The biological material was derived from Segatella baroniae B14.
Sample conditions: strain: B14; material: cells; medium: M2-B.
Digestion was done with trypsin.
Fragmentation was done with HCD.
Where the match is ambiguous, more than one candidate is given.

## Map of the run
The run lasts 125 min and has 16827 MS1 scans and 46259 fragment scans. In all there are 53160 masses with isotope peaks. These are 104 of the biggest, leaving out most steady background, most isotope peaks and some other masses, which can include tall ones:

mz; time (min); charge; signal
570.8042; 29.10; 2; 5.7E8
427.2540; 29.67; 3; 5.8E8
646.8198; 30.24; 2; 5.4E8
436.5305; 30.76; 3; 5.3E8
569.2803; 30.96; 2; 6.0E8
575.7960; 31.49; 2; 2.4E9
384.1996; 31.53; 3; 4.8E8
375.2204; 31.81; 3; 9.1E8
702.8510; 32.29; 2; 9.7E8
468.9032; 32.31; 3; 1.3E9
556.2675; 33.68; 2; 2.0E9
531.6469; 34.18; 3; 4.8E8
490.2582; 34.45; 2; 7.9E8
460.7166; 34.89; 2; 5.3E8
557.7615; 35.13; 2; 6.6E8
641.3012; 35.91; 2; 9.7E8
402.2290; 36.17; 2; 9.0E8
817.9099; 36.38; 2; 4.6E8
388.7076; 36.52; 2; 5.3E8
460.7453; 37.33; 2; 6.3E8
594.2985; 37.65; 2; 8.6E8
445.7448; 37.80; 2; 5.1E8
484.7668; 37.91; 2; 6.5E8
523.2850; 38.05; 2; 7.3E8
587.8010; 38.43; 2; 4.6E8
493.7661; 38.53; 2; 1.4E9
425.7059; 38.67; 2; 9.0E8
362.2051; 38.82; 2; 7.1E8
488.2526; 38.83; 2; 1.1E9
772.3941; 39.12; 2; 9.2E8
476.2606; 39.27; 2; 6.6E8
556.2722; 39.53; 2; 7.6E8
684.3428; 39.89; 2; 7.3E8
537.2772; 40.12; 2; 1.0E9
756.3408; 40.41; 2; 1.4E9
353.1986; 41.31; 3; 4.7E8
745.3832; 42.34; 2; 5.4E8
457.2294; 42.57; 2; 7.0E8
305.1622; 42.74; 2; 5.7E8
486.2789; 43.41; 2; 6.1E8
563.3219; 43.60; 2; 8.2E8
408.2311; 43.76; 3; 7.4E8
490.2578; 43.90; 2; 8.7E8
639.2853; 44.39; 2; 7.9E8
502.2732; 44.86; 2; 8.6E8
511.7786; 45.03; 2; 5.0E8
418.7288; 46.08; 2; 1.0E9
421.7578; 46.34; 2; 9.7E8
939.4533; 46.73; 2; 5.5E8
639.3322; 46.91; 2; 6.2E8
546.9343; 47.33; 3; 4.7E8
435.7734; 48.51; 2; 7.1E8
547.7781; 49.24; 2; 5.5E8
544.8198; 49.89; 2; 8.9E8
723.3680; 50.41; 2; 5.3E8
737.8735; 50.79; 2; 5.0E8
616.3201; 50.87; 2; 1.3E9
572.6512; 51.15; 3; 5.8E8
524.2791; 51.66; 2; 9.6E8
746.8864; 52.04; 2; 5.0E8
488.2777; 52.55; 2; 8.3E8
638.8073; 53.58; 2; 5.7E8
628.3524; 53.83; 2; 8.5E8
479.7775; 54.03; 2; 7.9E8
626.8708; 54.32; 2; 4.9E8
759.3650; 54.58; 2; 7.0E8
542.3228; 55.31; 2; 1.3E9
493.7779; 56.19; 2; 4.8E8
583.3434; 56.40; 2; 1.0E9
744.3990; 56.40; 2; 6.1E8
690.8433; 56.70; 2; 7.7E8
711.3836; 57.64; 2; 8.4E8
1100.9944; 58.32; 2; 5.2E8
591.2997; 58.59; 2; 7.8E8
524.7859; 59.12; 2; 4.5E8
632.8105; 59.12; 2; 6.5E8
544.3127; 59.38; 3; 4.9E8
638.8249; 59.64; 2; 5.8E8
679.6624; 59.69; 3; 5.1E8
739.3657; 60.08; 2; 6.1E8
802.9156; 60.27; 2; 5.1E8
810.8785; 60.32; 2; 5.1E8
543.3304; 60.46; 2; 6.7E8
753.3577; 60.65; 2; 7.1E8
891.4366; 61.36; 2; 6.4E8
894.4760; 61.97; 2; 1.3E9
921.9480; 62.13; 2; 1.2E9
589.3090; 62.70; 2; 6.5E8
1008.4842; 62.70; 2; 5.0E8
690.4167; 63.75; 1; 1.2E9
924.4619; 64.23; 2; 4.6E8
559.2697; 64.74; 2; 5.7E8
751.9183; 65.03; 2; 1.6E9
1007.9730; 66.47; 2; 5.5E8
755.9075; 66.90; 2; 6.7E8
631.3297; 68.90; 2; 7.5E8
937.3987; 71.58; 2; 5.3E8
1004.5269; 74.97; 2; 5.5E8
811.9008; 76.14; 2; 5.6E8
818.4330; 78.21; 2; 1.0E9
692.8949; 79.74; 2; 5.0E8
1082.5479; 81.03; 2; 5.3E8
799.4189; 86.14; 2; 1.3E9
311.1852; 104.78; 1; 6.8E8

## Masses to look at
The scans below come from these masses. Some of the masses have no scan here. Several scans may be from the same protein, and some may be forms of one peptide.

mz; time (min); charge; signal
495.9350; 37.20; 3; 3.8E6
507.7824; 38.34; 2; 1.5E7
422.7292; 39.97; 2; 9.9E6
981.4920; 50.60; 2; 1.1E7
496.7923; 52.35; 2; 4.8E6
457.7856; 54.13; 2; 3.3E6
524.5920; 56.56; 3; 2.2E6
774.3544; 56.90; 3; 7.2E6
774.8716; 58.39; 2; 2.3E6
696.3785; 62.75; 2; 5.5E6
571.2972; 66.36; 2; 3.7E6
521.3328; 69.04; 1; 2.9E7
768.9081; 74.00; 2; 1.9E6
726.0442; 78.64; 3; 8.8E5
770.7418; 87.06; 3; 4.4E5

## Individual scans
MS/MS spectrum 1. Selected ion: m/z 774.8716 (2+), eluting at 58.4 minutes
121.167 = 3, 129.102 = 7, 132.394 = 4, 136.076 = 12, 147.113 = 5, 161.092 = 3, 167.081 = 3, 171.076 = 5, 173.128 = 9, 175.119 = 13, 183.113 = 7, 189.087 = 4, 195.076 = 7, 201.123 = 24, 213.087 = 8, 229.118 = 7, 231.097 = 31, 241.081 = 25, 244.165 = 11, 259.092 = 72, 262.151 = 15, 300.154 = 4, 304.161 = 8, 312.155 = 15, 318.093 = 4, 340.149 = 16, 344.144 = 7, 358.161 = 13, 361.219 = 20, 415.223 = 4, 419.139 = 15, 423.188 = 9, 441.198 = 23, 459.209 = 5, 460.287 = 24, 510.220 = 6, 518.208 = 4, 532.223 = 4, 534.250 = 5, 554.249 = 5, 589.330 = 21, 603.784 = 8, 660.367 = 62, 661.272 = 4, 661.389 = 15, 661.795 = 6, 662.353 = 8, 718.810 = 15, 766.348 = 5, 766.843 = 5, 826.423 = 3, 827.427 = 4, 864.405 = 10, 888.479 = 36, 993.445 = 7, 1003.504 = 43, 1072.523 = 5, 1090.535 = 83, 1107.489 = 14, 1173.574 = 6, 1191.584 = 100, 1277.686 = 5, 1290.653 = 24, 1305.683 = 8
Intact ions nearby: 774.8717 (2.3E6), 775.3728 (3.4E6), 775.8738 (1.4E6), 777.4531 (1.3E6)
Best candidate: EEVTSDDIAEVVSR
Posterior probability: 0.99
Source protein: Chaperone protein ClpB (clpB, D8DVM8, Segatella baroniae)
Ions assigned: internal TS-CO = 161.09, internal TS-H2O = 171.08, internal VT-CO = 173.13, y1 = 175.12, internal VT-H2O = 183.11, internal TS = 189.09, internal VT = 201.12, internal EV = 229.12, a2 = 231.10, b2-H2O = 241.08, b2 = 259.09, y2 = 262.15, internal DIA = 300.15, internal SDD = 318.09, b3-H2O = 340.15, internal DDI = 344.14, b3 = 358.16, y3 = 361.22, internal TSDD = 419.14, b4-H2O = 441.20, b4 = 459.21, y4 = 460.29, y5 = 589.33, y6 = 660.37, b6 = 661.27, y8 = 888.48, y9 = 1003.50, y10-H2O = 1072.52, y10 = 1090.54, y11-H2O = 1173.57, y11 = 1191.58, y12 = 1290.65

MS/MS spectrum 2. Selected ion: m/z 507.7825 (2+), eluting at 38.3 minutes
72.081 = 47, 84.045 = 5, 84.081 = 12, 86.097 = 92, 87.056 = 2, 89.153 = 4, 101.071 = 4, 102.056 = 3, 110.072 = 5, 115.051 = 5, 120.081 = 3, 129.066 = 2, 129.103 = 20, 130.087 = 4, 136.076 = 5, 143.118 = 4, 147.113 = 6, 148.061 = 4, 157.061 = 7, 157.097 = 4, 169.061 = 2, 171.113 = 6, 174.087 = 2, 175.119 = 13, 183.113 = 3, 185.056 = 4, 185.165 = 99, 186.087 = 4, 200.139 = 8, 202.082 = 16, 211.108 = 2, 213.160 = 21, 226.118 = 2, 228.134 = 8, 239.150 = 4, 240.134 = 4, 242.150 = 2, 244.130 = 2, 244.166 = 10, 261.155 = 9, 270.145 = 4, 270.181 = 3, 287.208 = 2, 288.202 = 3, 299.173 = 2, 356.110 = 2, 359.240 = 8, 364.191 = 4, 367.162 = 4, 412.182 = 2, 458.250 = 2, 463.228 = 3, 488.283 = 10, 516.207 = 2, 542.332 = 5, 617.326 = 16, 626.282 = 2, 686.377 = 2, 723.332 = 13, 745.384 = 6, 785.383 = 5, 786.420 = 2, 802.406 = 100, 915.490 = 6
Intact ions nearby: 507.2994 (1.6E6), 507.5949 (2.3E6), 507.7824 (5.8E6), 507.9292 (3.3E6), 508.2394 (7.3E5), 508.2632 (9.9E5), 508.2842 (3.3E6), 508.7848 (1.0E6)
Best candidate: VIGQEEAIR
Posterior probability: 0.99
Source protein: Chaperone protein ClpB (clpB, D8DVM8, Segatella baroniae)
Ions assigned: imm(V) = 72.08, imm(E-H2O) = 84.05, imm(L/I) = 86.10, imm(Q) = 101.07, imm(E) = 102.06, internal IG-CO = 143.12, internal IG = 171.11, y1 = 175.12, a2 = 185.17, internal GQ = 186.09, b2 = 213.16, b3 = 270.18, y2 = 288.20, internal IGQ = 299.17, y3 = 359.24, y6-H2O++ = 364.19, y8++ = 458.25, y4 = 488.28, y5 = 617.33, y6 = 745.38, y7-NH3 = 785.38, y7 = 802.41, y8 = 915.49

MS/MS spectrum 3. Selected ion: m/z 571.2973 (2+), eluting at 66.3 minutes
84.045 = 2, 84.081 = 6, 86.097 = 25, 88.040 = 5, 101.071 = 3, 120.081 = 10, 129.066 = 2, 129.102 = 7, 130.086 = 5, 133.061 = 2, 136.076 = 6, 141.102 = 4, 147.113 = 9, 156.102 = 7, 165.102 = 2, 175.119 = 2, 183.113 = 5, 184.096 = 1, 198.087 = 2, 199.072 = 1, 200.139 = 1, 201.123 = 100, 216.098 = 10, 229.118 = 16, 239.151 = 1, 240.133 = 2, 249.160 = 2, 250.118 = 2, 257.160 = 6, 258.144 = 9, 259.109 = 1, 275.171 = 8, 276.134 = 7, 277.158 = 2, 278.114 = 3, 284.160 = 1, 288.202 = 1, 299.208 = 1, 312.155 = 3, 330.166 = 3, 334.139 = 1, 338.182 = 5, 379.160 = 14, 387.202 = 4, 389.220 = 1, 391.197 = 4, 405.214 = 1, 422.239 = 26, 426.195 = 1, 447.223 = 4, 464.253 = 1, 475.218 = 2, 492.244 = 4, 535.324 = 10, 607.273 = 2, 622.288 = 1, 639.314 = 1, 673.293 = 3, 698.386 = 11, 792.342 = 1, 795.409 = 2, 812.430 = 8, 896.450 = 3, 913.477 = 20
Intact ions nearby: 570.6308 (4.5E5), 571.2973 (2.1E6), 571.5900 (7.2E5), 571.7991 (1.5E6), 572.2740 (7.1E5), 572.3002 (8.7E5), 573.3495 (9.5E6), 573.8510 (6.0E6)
Best candidate: DITNYIFQK
Posterior probability: 0.99
Source protein: Chaperone protein ClpB (clpB, D8DVM8, Segatella baroniae)
Ions assigned: imm(Q-NH3) = 84.05, imm(K-NH3) = 84.08, imm(L/I) = 86.10, a1 = 88.04, imm(Q) = 101.07, imm(F) = 120.08, y1-H2O = 129.10, y1-NH3 = 130.09, imm(Y) = 136.08, y1 = 147.11, internal TN-H2O = 198.09, a2 = 201.12, internal TN = 216.10, b2 = 229.12, internal NY-CO = 250.12, y2-H2O = 257.16, y2-NH3 = 258.14, y2 = 275.17, internal FQ = 276.13, internal NY = 278.11, b3-H2O = 312.16, b3 = 330.17, internal TNY = 379.16, internal IFQ = 389.22, internal NYI = 391.20, y3-NH3 = 405.21, y3 = 422.24, b4-H2O = 426.20, internal ITNY = 492.24, y4 = 535.32, b5 = 607.27, y5 = 698.39, y6-NH3 = 795.41, y6 = 812.43, y7-NH3 = 896.45, y7 = 913.48

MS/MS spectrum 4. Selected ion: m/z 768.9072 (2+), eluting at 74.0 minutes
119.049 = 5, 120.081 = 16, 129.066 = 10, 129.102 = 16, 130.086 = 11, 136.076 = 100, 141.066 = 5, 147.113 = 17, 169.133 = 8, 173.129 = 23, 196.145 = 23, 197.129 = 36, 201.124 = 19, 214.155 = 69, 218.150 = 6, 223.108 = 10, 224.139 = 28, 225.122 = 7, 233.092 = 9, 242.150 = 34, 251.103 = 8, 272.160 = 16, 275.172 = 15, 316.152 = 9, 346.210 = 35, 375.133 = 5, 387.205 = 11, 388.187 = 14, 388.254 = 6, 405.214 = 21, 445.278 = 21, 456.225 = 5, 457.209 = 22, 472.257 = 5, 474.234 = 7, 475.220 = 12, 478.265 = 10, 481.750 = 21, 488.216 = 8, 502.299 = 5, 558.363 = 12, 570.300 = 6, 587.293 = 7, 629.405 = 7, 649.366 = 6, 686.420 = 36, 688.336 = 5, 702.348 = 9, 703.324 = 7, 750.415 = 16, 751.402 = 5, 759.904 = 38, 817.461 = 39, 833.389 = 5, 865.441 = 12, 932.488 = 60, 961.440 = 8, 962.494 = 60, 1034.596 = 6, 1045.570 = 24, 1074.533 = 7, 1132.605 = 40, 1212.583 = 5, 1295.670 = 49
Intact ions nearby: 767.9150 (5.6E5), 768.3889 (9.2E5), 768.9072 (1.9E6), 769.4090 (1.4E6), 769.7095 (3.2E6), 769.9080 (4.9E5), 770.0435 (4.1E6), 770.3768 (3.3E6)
Best candidate: QLYSLDMGALVAGAK
Posterior probability: 0.99
Source protein: Chaperone protein ClpB (clpB, D8DVM8, Segatella baroniae)
Ions assigned: internal GA = 129.07, y1-H2O = 129.10, y1-NH3 = 130.09, imm(Y) = 136.08, y1 = 147.11, y2-NH3 = 201.12, a2 = 214.16, y2 = 218.15, internal YS-CO = 223.11, b2-H2O = 224.14, b2-NH3 = 225.12, internal YS-H2O = 233.09, b2 = 242.15, internal YS = 251.10, y3 = 275.17, internal SLD = 316.15, y4 = 346.21, internal DMGA = 375.13, b3-H2O = 387.21, b3-NH3 = 388.19, b3 = 405.21, y5 = 445.28, b4-H2O = 474.23, b4-NH3 = 475.22, y6 = 558.36, y7 = 629.41, y8 = 686.42, b6-H2O = 702.35, b6-NH3 = 703.32, prec-H2O++ = 759.90, y9 = 817.46, b7-H2O = 833.39, y10 = 932.49, b9-H2O = 961.44, y11 = 1045.57, b10-H2O = 1074.53, y12 = 1132.61, y13 = 1295.67

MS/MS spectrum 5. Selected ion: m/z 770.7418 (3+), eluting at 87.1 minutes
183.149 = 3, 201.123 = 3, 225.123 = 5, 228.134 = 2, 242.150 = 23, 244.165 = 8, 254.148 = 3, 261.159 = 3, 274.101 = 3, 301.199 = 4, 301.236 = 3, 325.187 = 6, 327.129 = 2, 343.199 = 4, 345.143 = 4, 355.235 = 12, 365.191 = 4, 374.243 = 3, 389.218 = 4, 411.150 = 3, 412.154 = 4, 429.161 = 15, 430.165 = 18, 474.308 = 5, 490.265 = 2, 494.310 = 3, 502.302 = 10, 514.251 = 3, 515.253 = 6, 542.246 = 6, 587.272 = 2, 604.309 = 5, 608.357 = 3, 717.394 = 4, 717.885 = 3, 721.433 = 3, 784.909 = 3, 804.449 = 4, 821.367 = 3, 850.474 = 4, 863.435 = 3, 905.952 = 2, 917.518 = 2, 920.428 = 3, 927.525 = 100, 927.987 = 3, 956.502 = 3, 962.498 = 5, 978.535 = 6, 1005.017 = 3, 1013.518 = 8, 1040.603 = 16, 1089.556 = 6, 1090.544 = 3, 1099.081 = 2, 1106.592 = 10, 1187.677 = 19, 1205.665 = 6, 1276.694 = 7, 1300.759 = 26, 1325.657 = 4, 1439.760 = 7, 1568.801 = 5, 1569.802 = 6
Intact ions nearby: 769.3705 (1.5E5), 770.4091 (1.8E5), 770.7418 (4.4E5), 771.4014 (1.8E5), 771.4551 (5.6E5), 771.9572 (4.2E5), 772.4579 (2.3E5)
Best candidate: LGIN(+0.98)GTAIEYAVQQEINHLPK as its M+1 isotope
Posterior probability: 0.90
Source protein: Chaperone protein ClpB (clpB, D8DVM8, Segatella baroniae)
Ions assigned: y2 = 244.17, internal N(+0.98)GT = 274.10, internal GTAI = 343.20, internal N(+0.98)GTA = 345.14, internal INH = 365.19, y4 = 494.31, y5 = 608.36, y6 = 721.43, y13++ = 784.91, y7 = 850.47, y8 = 978.54, y18-NH3++ = 1005.02, y18++ = 1013.52, y9-NH3 = 1089.56, y9 = 1106.59, y10 = 1205.67, y11 = 1276.69, y12 = 1439.76, y13 = 1568.80, y13 13C = 1569.80

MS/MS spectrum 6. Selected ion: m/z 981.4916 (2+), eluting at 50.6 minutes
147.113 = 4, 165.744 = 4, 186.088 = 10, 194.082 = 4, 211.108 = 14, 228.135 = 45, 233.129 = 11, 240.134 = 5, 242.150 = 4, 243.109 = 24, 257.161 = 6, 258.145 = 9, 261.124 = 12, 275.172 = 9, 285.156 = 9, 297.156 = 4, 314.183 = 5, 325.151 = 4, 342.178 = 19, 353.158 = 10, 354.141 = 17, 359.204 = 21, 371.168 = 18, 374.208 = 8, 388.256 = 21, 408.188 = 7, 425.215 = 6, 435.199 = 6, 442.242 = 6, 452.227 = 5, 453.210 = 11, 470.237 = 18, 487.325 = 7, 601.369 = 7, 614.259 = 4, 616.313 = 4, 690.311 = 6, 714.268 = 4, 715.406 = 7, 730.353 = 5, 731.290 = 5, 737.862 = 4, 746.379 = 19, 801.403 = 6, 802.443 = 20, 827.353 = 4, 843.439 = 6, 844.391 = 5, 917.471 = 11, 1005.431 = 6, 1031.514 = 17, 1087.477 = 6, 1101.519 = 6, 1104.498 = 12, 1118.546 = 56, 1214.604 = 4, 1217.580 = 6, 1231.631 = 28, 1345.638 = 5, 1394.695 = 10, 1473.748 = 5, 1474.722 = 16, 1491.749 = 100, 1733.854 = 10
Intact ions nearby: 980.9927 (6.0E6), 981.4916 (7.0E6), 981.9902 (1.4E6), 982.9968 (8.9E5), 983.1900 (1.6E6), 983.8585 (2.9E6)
Best candidate: VQGGQPYLSNDSNNVLQK as its M+1 isotope
Posterior probability: 0.99
Source protein: Chaperone protein ClpB (clpB, D8DVM8, Segatella baroniae)
Ions assigned: y1 = 147.11, internal QG = 186.09, b2-NH3 = 211.11, b2 = 228.14, internal PY-CO = 233.13, internal LQ = 242.15, internal QGG = 243.11, a3 = 257.16, y2-NH3 = 258.15, internal PY = 261.12, y2 = 275.17, b3 = 285.16, a4 = 314.18, b4-NH3 = 325.15, b4 = 342.18, internal QGGQ = 371.17, internal PYL = 374.21, y3 = 388.26, a5 = 442.24, b5-H2O = 452.23, b5-NH3 = 453.21, b5 = 470.24, y4 = 487.33, y5 = 601.37, y11++ = 616.31, internal PYLSND = 690.31, y6 = 715.41, b7 = 730.35, y13-NH3++ = 737.86, y13++ = 746.38, y14-H2O++ = 801.40, y7 = 802.44, b8 = 843.44, y8 = 917.47, y9 = 1031.51, y10-NH3 = 1101.52, y10 = 1118.55, y11-NH3 = 1214.60, y11 = 1231.63, y12 = 1394.70, y13-H2O = 1473.75, y13-NH3 = 1474.72, y13 = 1491.75, y16 = 1733.85

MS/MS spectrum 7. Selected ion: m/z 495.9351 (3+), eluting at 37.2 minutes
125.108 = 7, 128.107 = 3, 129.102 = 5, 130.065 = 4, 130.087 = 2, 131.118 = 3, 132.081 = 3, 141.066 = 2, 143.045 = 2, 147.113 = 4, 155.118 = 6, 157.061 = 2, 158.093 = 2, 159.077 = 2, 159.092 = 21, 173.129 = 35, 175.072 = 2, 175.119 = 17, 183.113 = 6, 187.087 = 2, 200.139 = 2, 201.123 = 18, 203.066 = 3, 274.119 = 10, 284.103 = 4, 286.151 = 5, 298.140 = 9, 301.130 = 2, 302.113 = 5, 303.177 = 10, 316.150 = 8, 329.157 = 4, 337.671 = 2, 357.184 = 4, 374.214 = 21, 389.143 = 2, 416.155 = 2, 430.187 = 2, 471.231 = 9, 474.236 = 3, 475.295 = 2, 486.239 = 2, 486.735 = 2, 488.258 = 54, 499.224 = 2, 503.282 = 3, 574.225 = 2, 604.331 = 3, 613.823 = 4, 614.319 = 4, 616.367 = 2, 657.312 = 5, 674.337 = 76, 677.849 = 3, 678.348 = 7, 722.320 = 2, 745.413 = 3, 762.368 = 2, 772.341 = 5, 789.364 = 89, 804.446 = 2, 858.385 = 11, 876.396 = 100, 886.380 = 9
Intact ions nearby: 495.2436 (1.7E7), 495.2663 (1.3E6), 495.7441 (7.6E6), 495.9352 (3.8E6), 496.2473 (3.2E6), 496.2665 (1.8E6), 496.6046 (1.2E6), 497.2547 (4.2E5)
Best candidate: IQQDKQEIENLK
Posterior probability: 0.70
Source protein: Chaperone protein ClpB (clpB, D8DVM8, Segatella baroniae), if the peptide is right
Ions assigned: y1-H2O = 129.10, y1-NH3 = 130.09, y1 = 147.11, y4 = 503.28, y10-H2O++ = 613.82, y10-NH3++ = 614.32, y5 = 616.37, y11-H2O++ = 677.85, y11-NH3++ = 678.35, y6 = 745.41
Probable co-eluting peptide: LSDWNAQR, 2+, precursor 495.24. Ions: y1 = 175.12, b2 = 201.12, y2 = 303.18, b3 = 316.15, y3 = 374.21, y4 = 488.26, y5 = 674.34, y6 = 789.36, y7 = 876.40

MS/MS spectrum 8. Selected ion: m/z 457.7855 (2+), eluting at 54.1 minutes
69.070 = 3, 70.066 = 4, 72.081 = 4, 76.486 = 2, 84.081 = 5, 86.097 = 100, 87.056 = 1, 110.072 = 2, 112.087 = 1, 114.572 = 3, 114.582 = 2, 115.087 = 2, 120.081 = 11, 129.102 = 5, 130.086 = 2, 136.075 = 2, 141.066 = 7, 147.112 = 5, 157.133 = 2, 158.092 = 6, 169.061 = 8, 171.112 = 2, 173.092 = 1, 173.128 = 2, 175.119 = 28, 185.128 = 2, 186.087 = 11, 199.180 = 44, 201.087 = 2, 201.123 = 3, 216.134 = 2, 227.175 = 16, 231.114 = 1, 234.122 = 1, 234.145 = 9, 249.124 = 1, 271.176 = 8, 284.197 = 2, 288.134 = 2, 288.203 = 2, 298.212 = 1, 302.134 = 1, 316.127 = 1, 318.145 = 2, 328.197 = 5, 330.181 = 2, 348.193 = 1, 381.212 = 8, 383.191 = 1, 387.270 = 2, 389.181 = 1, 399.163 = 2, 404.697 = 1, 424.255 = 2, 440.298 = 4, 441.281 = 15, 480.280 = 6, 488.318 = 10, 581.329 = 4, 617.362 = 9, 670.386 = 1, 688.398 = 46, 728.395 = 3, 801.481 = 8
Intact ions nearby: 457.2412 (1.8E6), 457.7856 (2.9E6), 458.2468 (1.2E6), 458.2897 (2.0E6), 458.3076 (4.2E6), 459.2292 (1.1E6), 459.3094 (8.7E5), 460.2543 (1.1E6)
Best candidate: ILAETVLR
Posterior probability: 0.99
Source protein: Chaperone protein ClpB (clpB, D8DVM8, Segatella baroniae)
Ions assigned: imm(V) = 72.08, imm(L/I) = 86.10, imm(R-NH3) = 112.09, internal LA-CO = 157.13, y1-NH3 = 158.09, internal AE-CO = 173.09, internal TV-CO = 173.13, y1 = 175.12, internal LA = 185.13, a2 = 199.18, internal AE = 201.09, internal TV = 201.12, b2 = 227.18, y2-NH3 = 271.18, y2 = 288.20, b3 = 298.21, internal AET = 302.13, y3 = 387.27, y4 = 488.32, y5 = 617.36, y6-H2O = 670.39, y6 = 688.40, y7 = 801.48

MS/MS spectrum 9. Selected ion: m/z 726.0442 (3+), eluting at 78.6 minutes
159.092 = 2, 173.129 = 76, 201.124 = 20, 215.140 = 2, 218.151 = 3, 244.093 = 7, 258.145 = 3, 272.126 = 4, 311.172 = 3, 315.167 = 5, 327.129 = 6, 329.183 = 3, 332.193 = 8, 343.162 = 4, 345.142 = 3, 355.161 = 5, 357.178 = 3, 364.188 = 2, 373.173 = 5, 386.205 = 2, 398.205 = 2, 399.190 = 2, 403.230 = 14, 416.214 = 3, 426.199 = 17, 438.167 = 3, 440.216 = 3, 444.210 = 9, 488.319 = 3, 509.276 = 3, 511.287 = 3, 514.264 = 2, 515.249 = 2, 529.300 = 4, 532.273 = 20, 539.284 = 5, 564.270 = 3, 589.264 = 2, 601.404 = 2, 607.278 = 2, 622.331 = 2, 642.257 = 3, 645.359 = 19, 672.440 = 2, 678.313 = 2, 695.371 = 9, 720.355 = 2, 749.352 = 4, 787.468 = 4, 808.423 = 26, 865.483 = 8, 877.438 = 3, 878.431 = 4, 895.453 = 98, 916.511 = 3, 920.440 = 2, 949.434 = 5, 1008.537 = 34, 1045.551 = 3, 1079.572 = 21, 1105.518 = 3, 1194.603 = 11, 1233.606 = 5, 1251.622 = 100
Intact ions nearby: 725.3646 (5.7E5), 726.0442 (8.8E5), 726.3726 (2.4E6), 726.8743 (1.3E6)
Best candidate: FQTVLVDEPTEEDAISILR as its M+1 isotope
Posterior probability: 0.85
Source protein: Chaperone protein ClpB (clpB, D8DVM8, Segatella baroniae)
Ions assigned: y4 = 488.32, y5 = 601.40, y11++ = 622.33, y6 = 672.44, y7 = 787.47, y8 = 916.51, y9 = 1045.55

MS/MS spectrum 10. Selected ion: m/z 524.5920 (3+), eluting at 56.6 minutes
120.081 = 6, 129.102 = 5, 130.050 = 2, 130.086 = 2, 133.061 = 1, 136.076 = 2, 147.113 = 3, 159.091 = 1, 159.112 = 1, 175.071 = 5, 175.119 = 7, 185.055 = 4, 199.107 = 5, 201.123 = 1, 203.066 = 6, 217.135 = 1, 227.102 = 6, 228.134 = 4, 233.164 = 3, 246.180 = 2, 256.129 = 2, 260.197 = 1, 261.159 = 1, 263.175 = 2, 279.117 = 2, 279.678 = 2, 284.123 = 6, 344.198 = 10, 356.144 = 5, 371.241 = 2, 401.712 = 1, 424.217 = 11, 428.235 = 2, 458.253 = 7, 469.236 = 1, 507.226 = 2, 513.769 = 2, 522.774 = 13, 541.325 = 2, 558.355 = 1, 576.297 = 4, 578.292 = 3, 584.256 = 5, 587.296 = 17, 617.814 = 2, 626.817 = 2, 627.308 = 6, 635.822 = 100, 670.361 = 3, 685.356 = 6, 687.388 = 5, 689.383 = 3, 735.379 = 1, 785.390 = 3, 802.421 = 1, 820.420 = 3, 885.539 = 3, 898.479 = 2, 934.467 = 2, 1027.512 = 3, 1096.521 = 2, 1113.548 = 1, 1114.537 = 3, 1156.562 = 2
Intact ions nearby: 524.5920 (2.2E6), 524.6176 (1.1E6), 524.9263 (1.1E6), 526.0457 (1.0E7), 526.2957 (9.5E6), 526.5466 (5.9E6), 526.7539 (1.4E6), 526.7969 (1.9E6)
Best candidate: DSVPEELDELNRR
Posterior probability: 0.99
Source protein: Chaperone protein ClpB (clpB, D8DVM8, Segatella baroniae)
Ions assigned: a2 = 175.07, y1 = 175.12, b2-H2O = 185.06, internal PE-CO = 199.11, b2 = 203.07, internal PE = 227.10, internal LN = 228.13, y4++ = 279.68, b3-H2O = 284.12, y5++ = 344.20, internal PEE = 356.14, y6++ = 401.71, y10+++ = 424.22, y3-NH3 = 428.24, y7++ = 458.25, y8-H2O++ = 513.77, y8++ = 522.77, y4-NH3 = 541.33, y9-H2O++ = 578.29, internal PEELD = 584.26, y9++ = 587.30, y10-H2O++ = 626.82, y10-NH3++ = 627.31, y10++ = 635.82, y5-NH3 = 670.36, y11++ = 685.36, y5 = 687.39, y6-NH3 = 785.39, y6 = 802.42, y7-NH3 = 898.48, y8-NH3 = 1027.51, y9-NH3 = 1156.56

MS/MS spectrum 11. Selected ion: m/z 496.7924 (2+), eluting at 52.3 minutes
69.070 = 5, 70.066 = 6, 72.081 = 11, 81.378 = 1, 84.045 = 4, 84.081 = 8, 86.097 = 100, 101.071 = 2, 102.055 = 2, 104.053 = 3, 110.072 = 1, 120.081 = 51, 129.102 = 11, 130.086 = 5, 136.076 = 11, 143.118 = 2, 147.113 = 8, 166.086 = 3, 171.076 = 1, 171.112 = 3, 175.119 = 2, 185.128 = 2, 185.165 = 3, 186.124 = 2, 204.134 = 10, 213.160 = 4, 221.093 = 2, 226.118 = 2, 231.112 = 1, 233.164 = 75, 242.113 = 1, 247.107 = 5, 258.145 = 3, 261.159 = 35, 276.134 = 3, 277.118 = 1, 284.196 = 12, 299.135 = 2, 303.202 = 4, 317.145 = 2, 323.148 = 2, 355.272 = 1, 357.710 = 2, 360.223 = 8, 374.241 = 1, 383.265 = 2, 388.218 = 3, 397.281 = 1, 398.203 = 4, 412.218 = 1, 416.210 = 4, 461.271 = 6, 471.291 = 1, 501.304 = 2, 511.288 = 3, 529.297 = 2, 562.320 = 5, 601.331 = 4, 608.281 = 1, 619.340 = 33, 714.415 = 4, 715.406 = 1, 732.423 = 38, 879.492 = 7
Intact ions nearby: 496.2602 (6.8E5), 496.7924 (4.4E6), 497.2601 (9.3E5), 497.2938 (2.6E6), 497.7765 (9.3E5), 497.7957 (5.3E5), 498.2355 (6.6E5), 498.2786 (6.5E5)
Best candidate: IFIGTTGVGK
Posterior probability: 0.99
Source protein: Chaperone protein ClpB (clpB, D8DVM8, Segatella baroniae)
Ions assigned: imm(V) = 72.08, imm(K-NH3) = 84.08, imm(L/I) = 86.10, imm(F) = 120.08, y1-H2O = 129.10, y1-NH3 = 130.09, internal IG-CO = 143.12, y1 = 147.11, internal IG = 171.11, y2-H2O = 186.12, y2 = 204.13, a2 = 233.16, internal TGV = 258.15, b2 = 261.16, y3 = 303.20, internal GTTG = 317.15, y8-H2O++ = 357.71, y4 = 360.22, b3 = 374.24, y5 = 461.27, y6 = 562.32, y7-H2O = 601.33, y7 = 619.34, y8-H2O = 714.42, y8 = 732.42, y9 = 879.49

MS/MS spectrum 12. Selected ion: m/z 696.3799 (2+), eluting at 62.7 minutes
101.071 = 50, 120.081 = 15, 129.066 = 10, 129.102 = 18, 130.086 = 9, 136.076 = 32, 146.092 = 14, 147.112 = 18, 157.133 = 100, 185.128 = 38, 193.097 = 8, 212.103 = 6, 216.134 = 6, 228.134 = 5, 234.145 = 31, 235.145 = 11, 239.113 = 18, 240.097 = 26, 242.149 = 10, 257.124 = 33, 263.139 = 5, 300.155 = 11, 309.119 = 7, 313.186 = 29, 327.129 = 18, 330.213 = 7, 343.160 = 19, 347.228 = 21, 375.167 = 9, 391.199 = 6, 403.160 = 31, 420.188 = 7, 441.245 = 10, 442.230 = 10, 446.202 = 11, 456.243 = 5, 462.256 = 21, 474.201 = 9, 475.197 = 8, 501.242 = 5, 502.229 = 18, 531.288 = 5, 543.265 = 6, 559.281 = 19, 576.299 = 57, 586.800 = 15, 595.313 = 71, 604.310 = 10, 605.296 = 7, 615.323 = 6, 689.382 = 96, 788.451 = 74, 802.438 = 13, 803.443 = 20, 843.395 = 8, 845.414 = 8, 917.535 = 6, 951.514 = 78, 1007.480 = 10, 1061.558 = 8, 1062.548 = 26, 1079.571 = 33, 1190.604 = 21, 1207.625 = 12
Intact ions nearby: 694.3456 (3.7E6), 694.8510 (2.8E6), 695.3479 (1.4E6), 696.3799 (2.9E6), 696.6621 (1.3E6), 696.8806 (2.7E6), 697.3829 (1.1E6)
Best candidate: AIQQYVLNDLSK
Posterior probability: 0.99
Source protein: Chaperone protein ClpB (clpB, D8DVM8, Segatella baroniae)
Ions assigned: imm(Q) = 101.07, y1-H2O = 129.10, y1-NH3 = 130.09, imm(Y) = 136.08, y1 = 147.11, a2 = 157.13, b2 = 185.13, y2-H2O = 216.13, internal LN = 228.13, y2 = 234.15, internal YV-CO = 235.15, internal IQ = 242.15, internal QQ = 257.12, internal YV = 263.14, b3 = 313.19, internal LND = 343.16, y3 = 347.23, internal QYV = 391.20, internal QQY = 420.19, b4 = 441.25, internal VLND = 442.23, internal LNDL = 456.24, y4 = 462.26, y9-H2O++ = 531.29, y5 = 576.30, y10-H2O++ = 595.31, b5 = 604.31, y6 = 689.38, y7 = 788.45, y8 = 951.51, y9-H2O = 1061.56, y9-NH3 = 1062.55, y9 = 1079.57, y10-NH3 = 1190.60, y10 = 1207.63

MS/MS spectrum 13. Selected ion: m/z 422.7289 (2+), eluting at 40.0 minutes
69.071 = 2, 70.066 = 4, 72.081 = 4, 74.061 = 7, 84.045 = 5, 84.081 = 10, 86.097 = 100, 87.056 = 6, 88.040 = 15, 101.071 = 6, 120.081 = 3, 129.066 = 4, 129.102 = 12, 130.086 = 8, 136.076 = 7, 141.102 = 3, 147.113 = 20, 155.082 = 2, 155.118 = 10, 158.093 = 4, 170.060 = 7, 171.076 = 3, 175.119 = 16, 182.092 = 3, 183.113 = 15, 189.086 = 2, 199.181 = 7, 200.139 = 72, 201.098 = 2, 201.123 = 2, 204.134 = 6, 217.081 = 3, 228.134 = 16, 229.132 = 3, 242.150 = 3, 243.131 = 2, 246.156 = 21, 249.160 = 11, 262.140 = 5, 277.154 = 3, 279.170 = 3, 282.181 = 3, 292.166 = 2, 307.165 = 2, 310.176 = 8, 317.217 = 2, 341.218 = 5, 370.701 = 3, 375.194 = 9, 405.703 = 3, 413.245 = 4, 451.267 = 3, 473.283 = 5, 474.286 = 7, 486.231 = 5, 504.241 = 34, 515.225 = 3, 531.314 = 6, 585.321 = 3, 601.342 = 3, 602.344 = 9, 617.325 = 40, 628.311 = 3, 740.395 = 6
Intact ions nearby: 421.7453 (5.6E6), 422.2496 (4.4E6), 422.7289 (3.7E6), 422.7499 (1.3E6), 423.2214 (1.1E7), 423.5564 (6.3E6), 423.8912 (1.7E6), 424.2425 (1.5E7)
Best candidate: NLIEEAR
Posterior probability: 0.99
Source protein: Chaperone protein ClpB (clpB, D8DVM8, Segatella baroniae)
Ions assigned: imm(E-H2O) = 84.05, imm(L/I) = 86.10, a1 = 87.06, y1-NH3 = 158.09, y1 = 175.12, a2 = 200.14, b2 = 228.13, y2-NH3 = 229.13, y2 = 246.16, b3 = 341.22, y4-H2O = 486.23, y4 = 504.24, y5 = 617.33

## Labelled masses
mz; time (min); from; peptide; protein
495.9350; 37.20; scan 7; IQQDKQEIENLK (uncertain); clpB, if the peptide is right
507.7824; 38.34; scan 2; VIGQEEAIR; clpB
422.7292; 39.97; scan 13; NLIEEAR; clpB
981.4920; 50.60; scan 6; VQGGQPYLSNDSNNVLQK as its M+1 isotope; clpB
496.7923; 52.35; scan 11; IFIGTTGVGK; clpB
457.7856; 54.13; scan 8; ILAETVLR; clpB
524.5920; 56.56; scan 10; DSVPEELDELNRR; clpB
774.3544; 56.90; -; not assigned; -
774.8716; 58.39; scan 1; EEVTSDDIAEVVSR; clpB
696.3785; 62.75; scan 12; AIQQYVLNDLSK; clpB
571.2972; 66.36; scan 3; DITNYIFQK; clpB
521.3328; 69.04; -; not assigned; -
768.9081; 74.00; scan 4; QLYSLDMGALVAGAK; clpB
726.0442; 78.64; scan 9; FQTVLVDEPTEEDAISILR as its M+1 isotope; clpB
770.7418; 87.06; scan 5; LGIN(+0.98)GTAIEYAVQQEINHLPK as its M+1 isotope; clpB

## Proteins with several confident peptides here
- Scans 1, 2, 3, 4, 5, 6, 8, 9, 10, 11, 12 and 13: 12 peptides of Chaperone protein ClpB (clpB, D8DVM8, Segatella baroniae). These scans cover residues 44-91, 165-171, 234-248, 331-349, 404-416, 527-540, 568-576, 600-609, 825-836 and 838-845 of its 862 residues. Scan 7 may belong here too.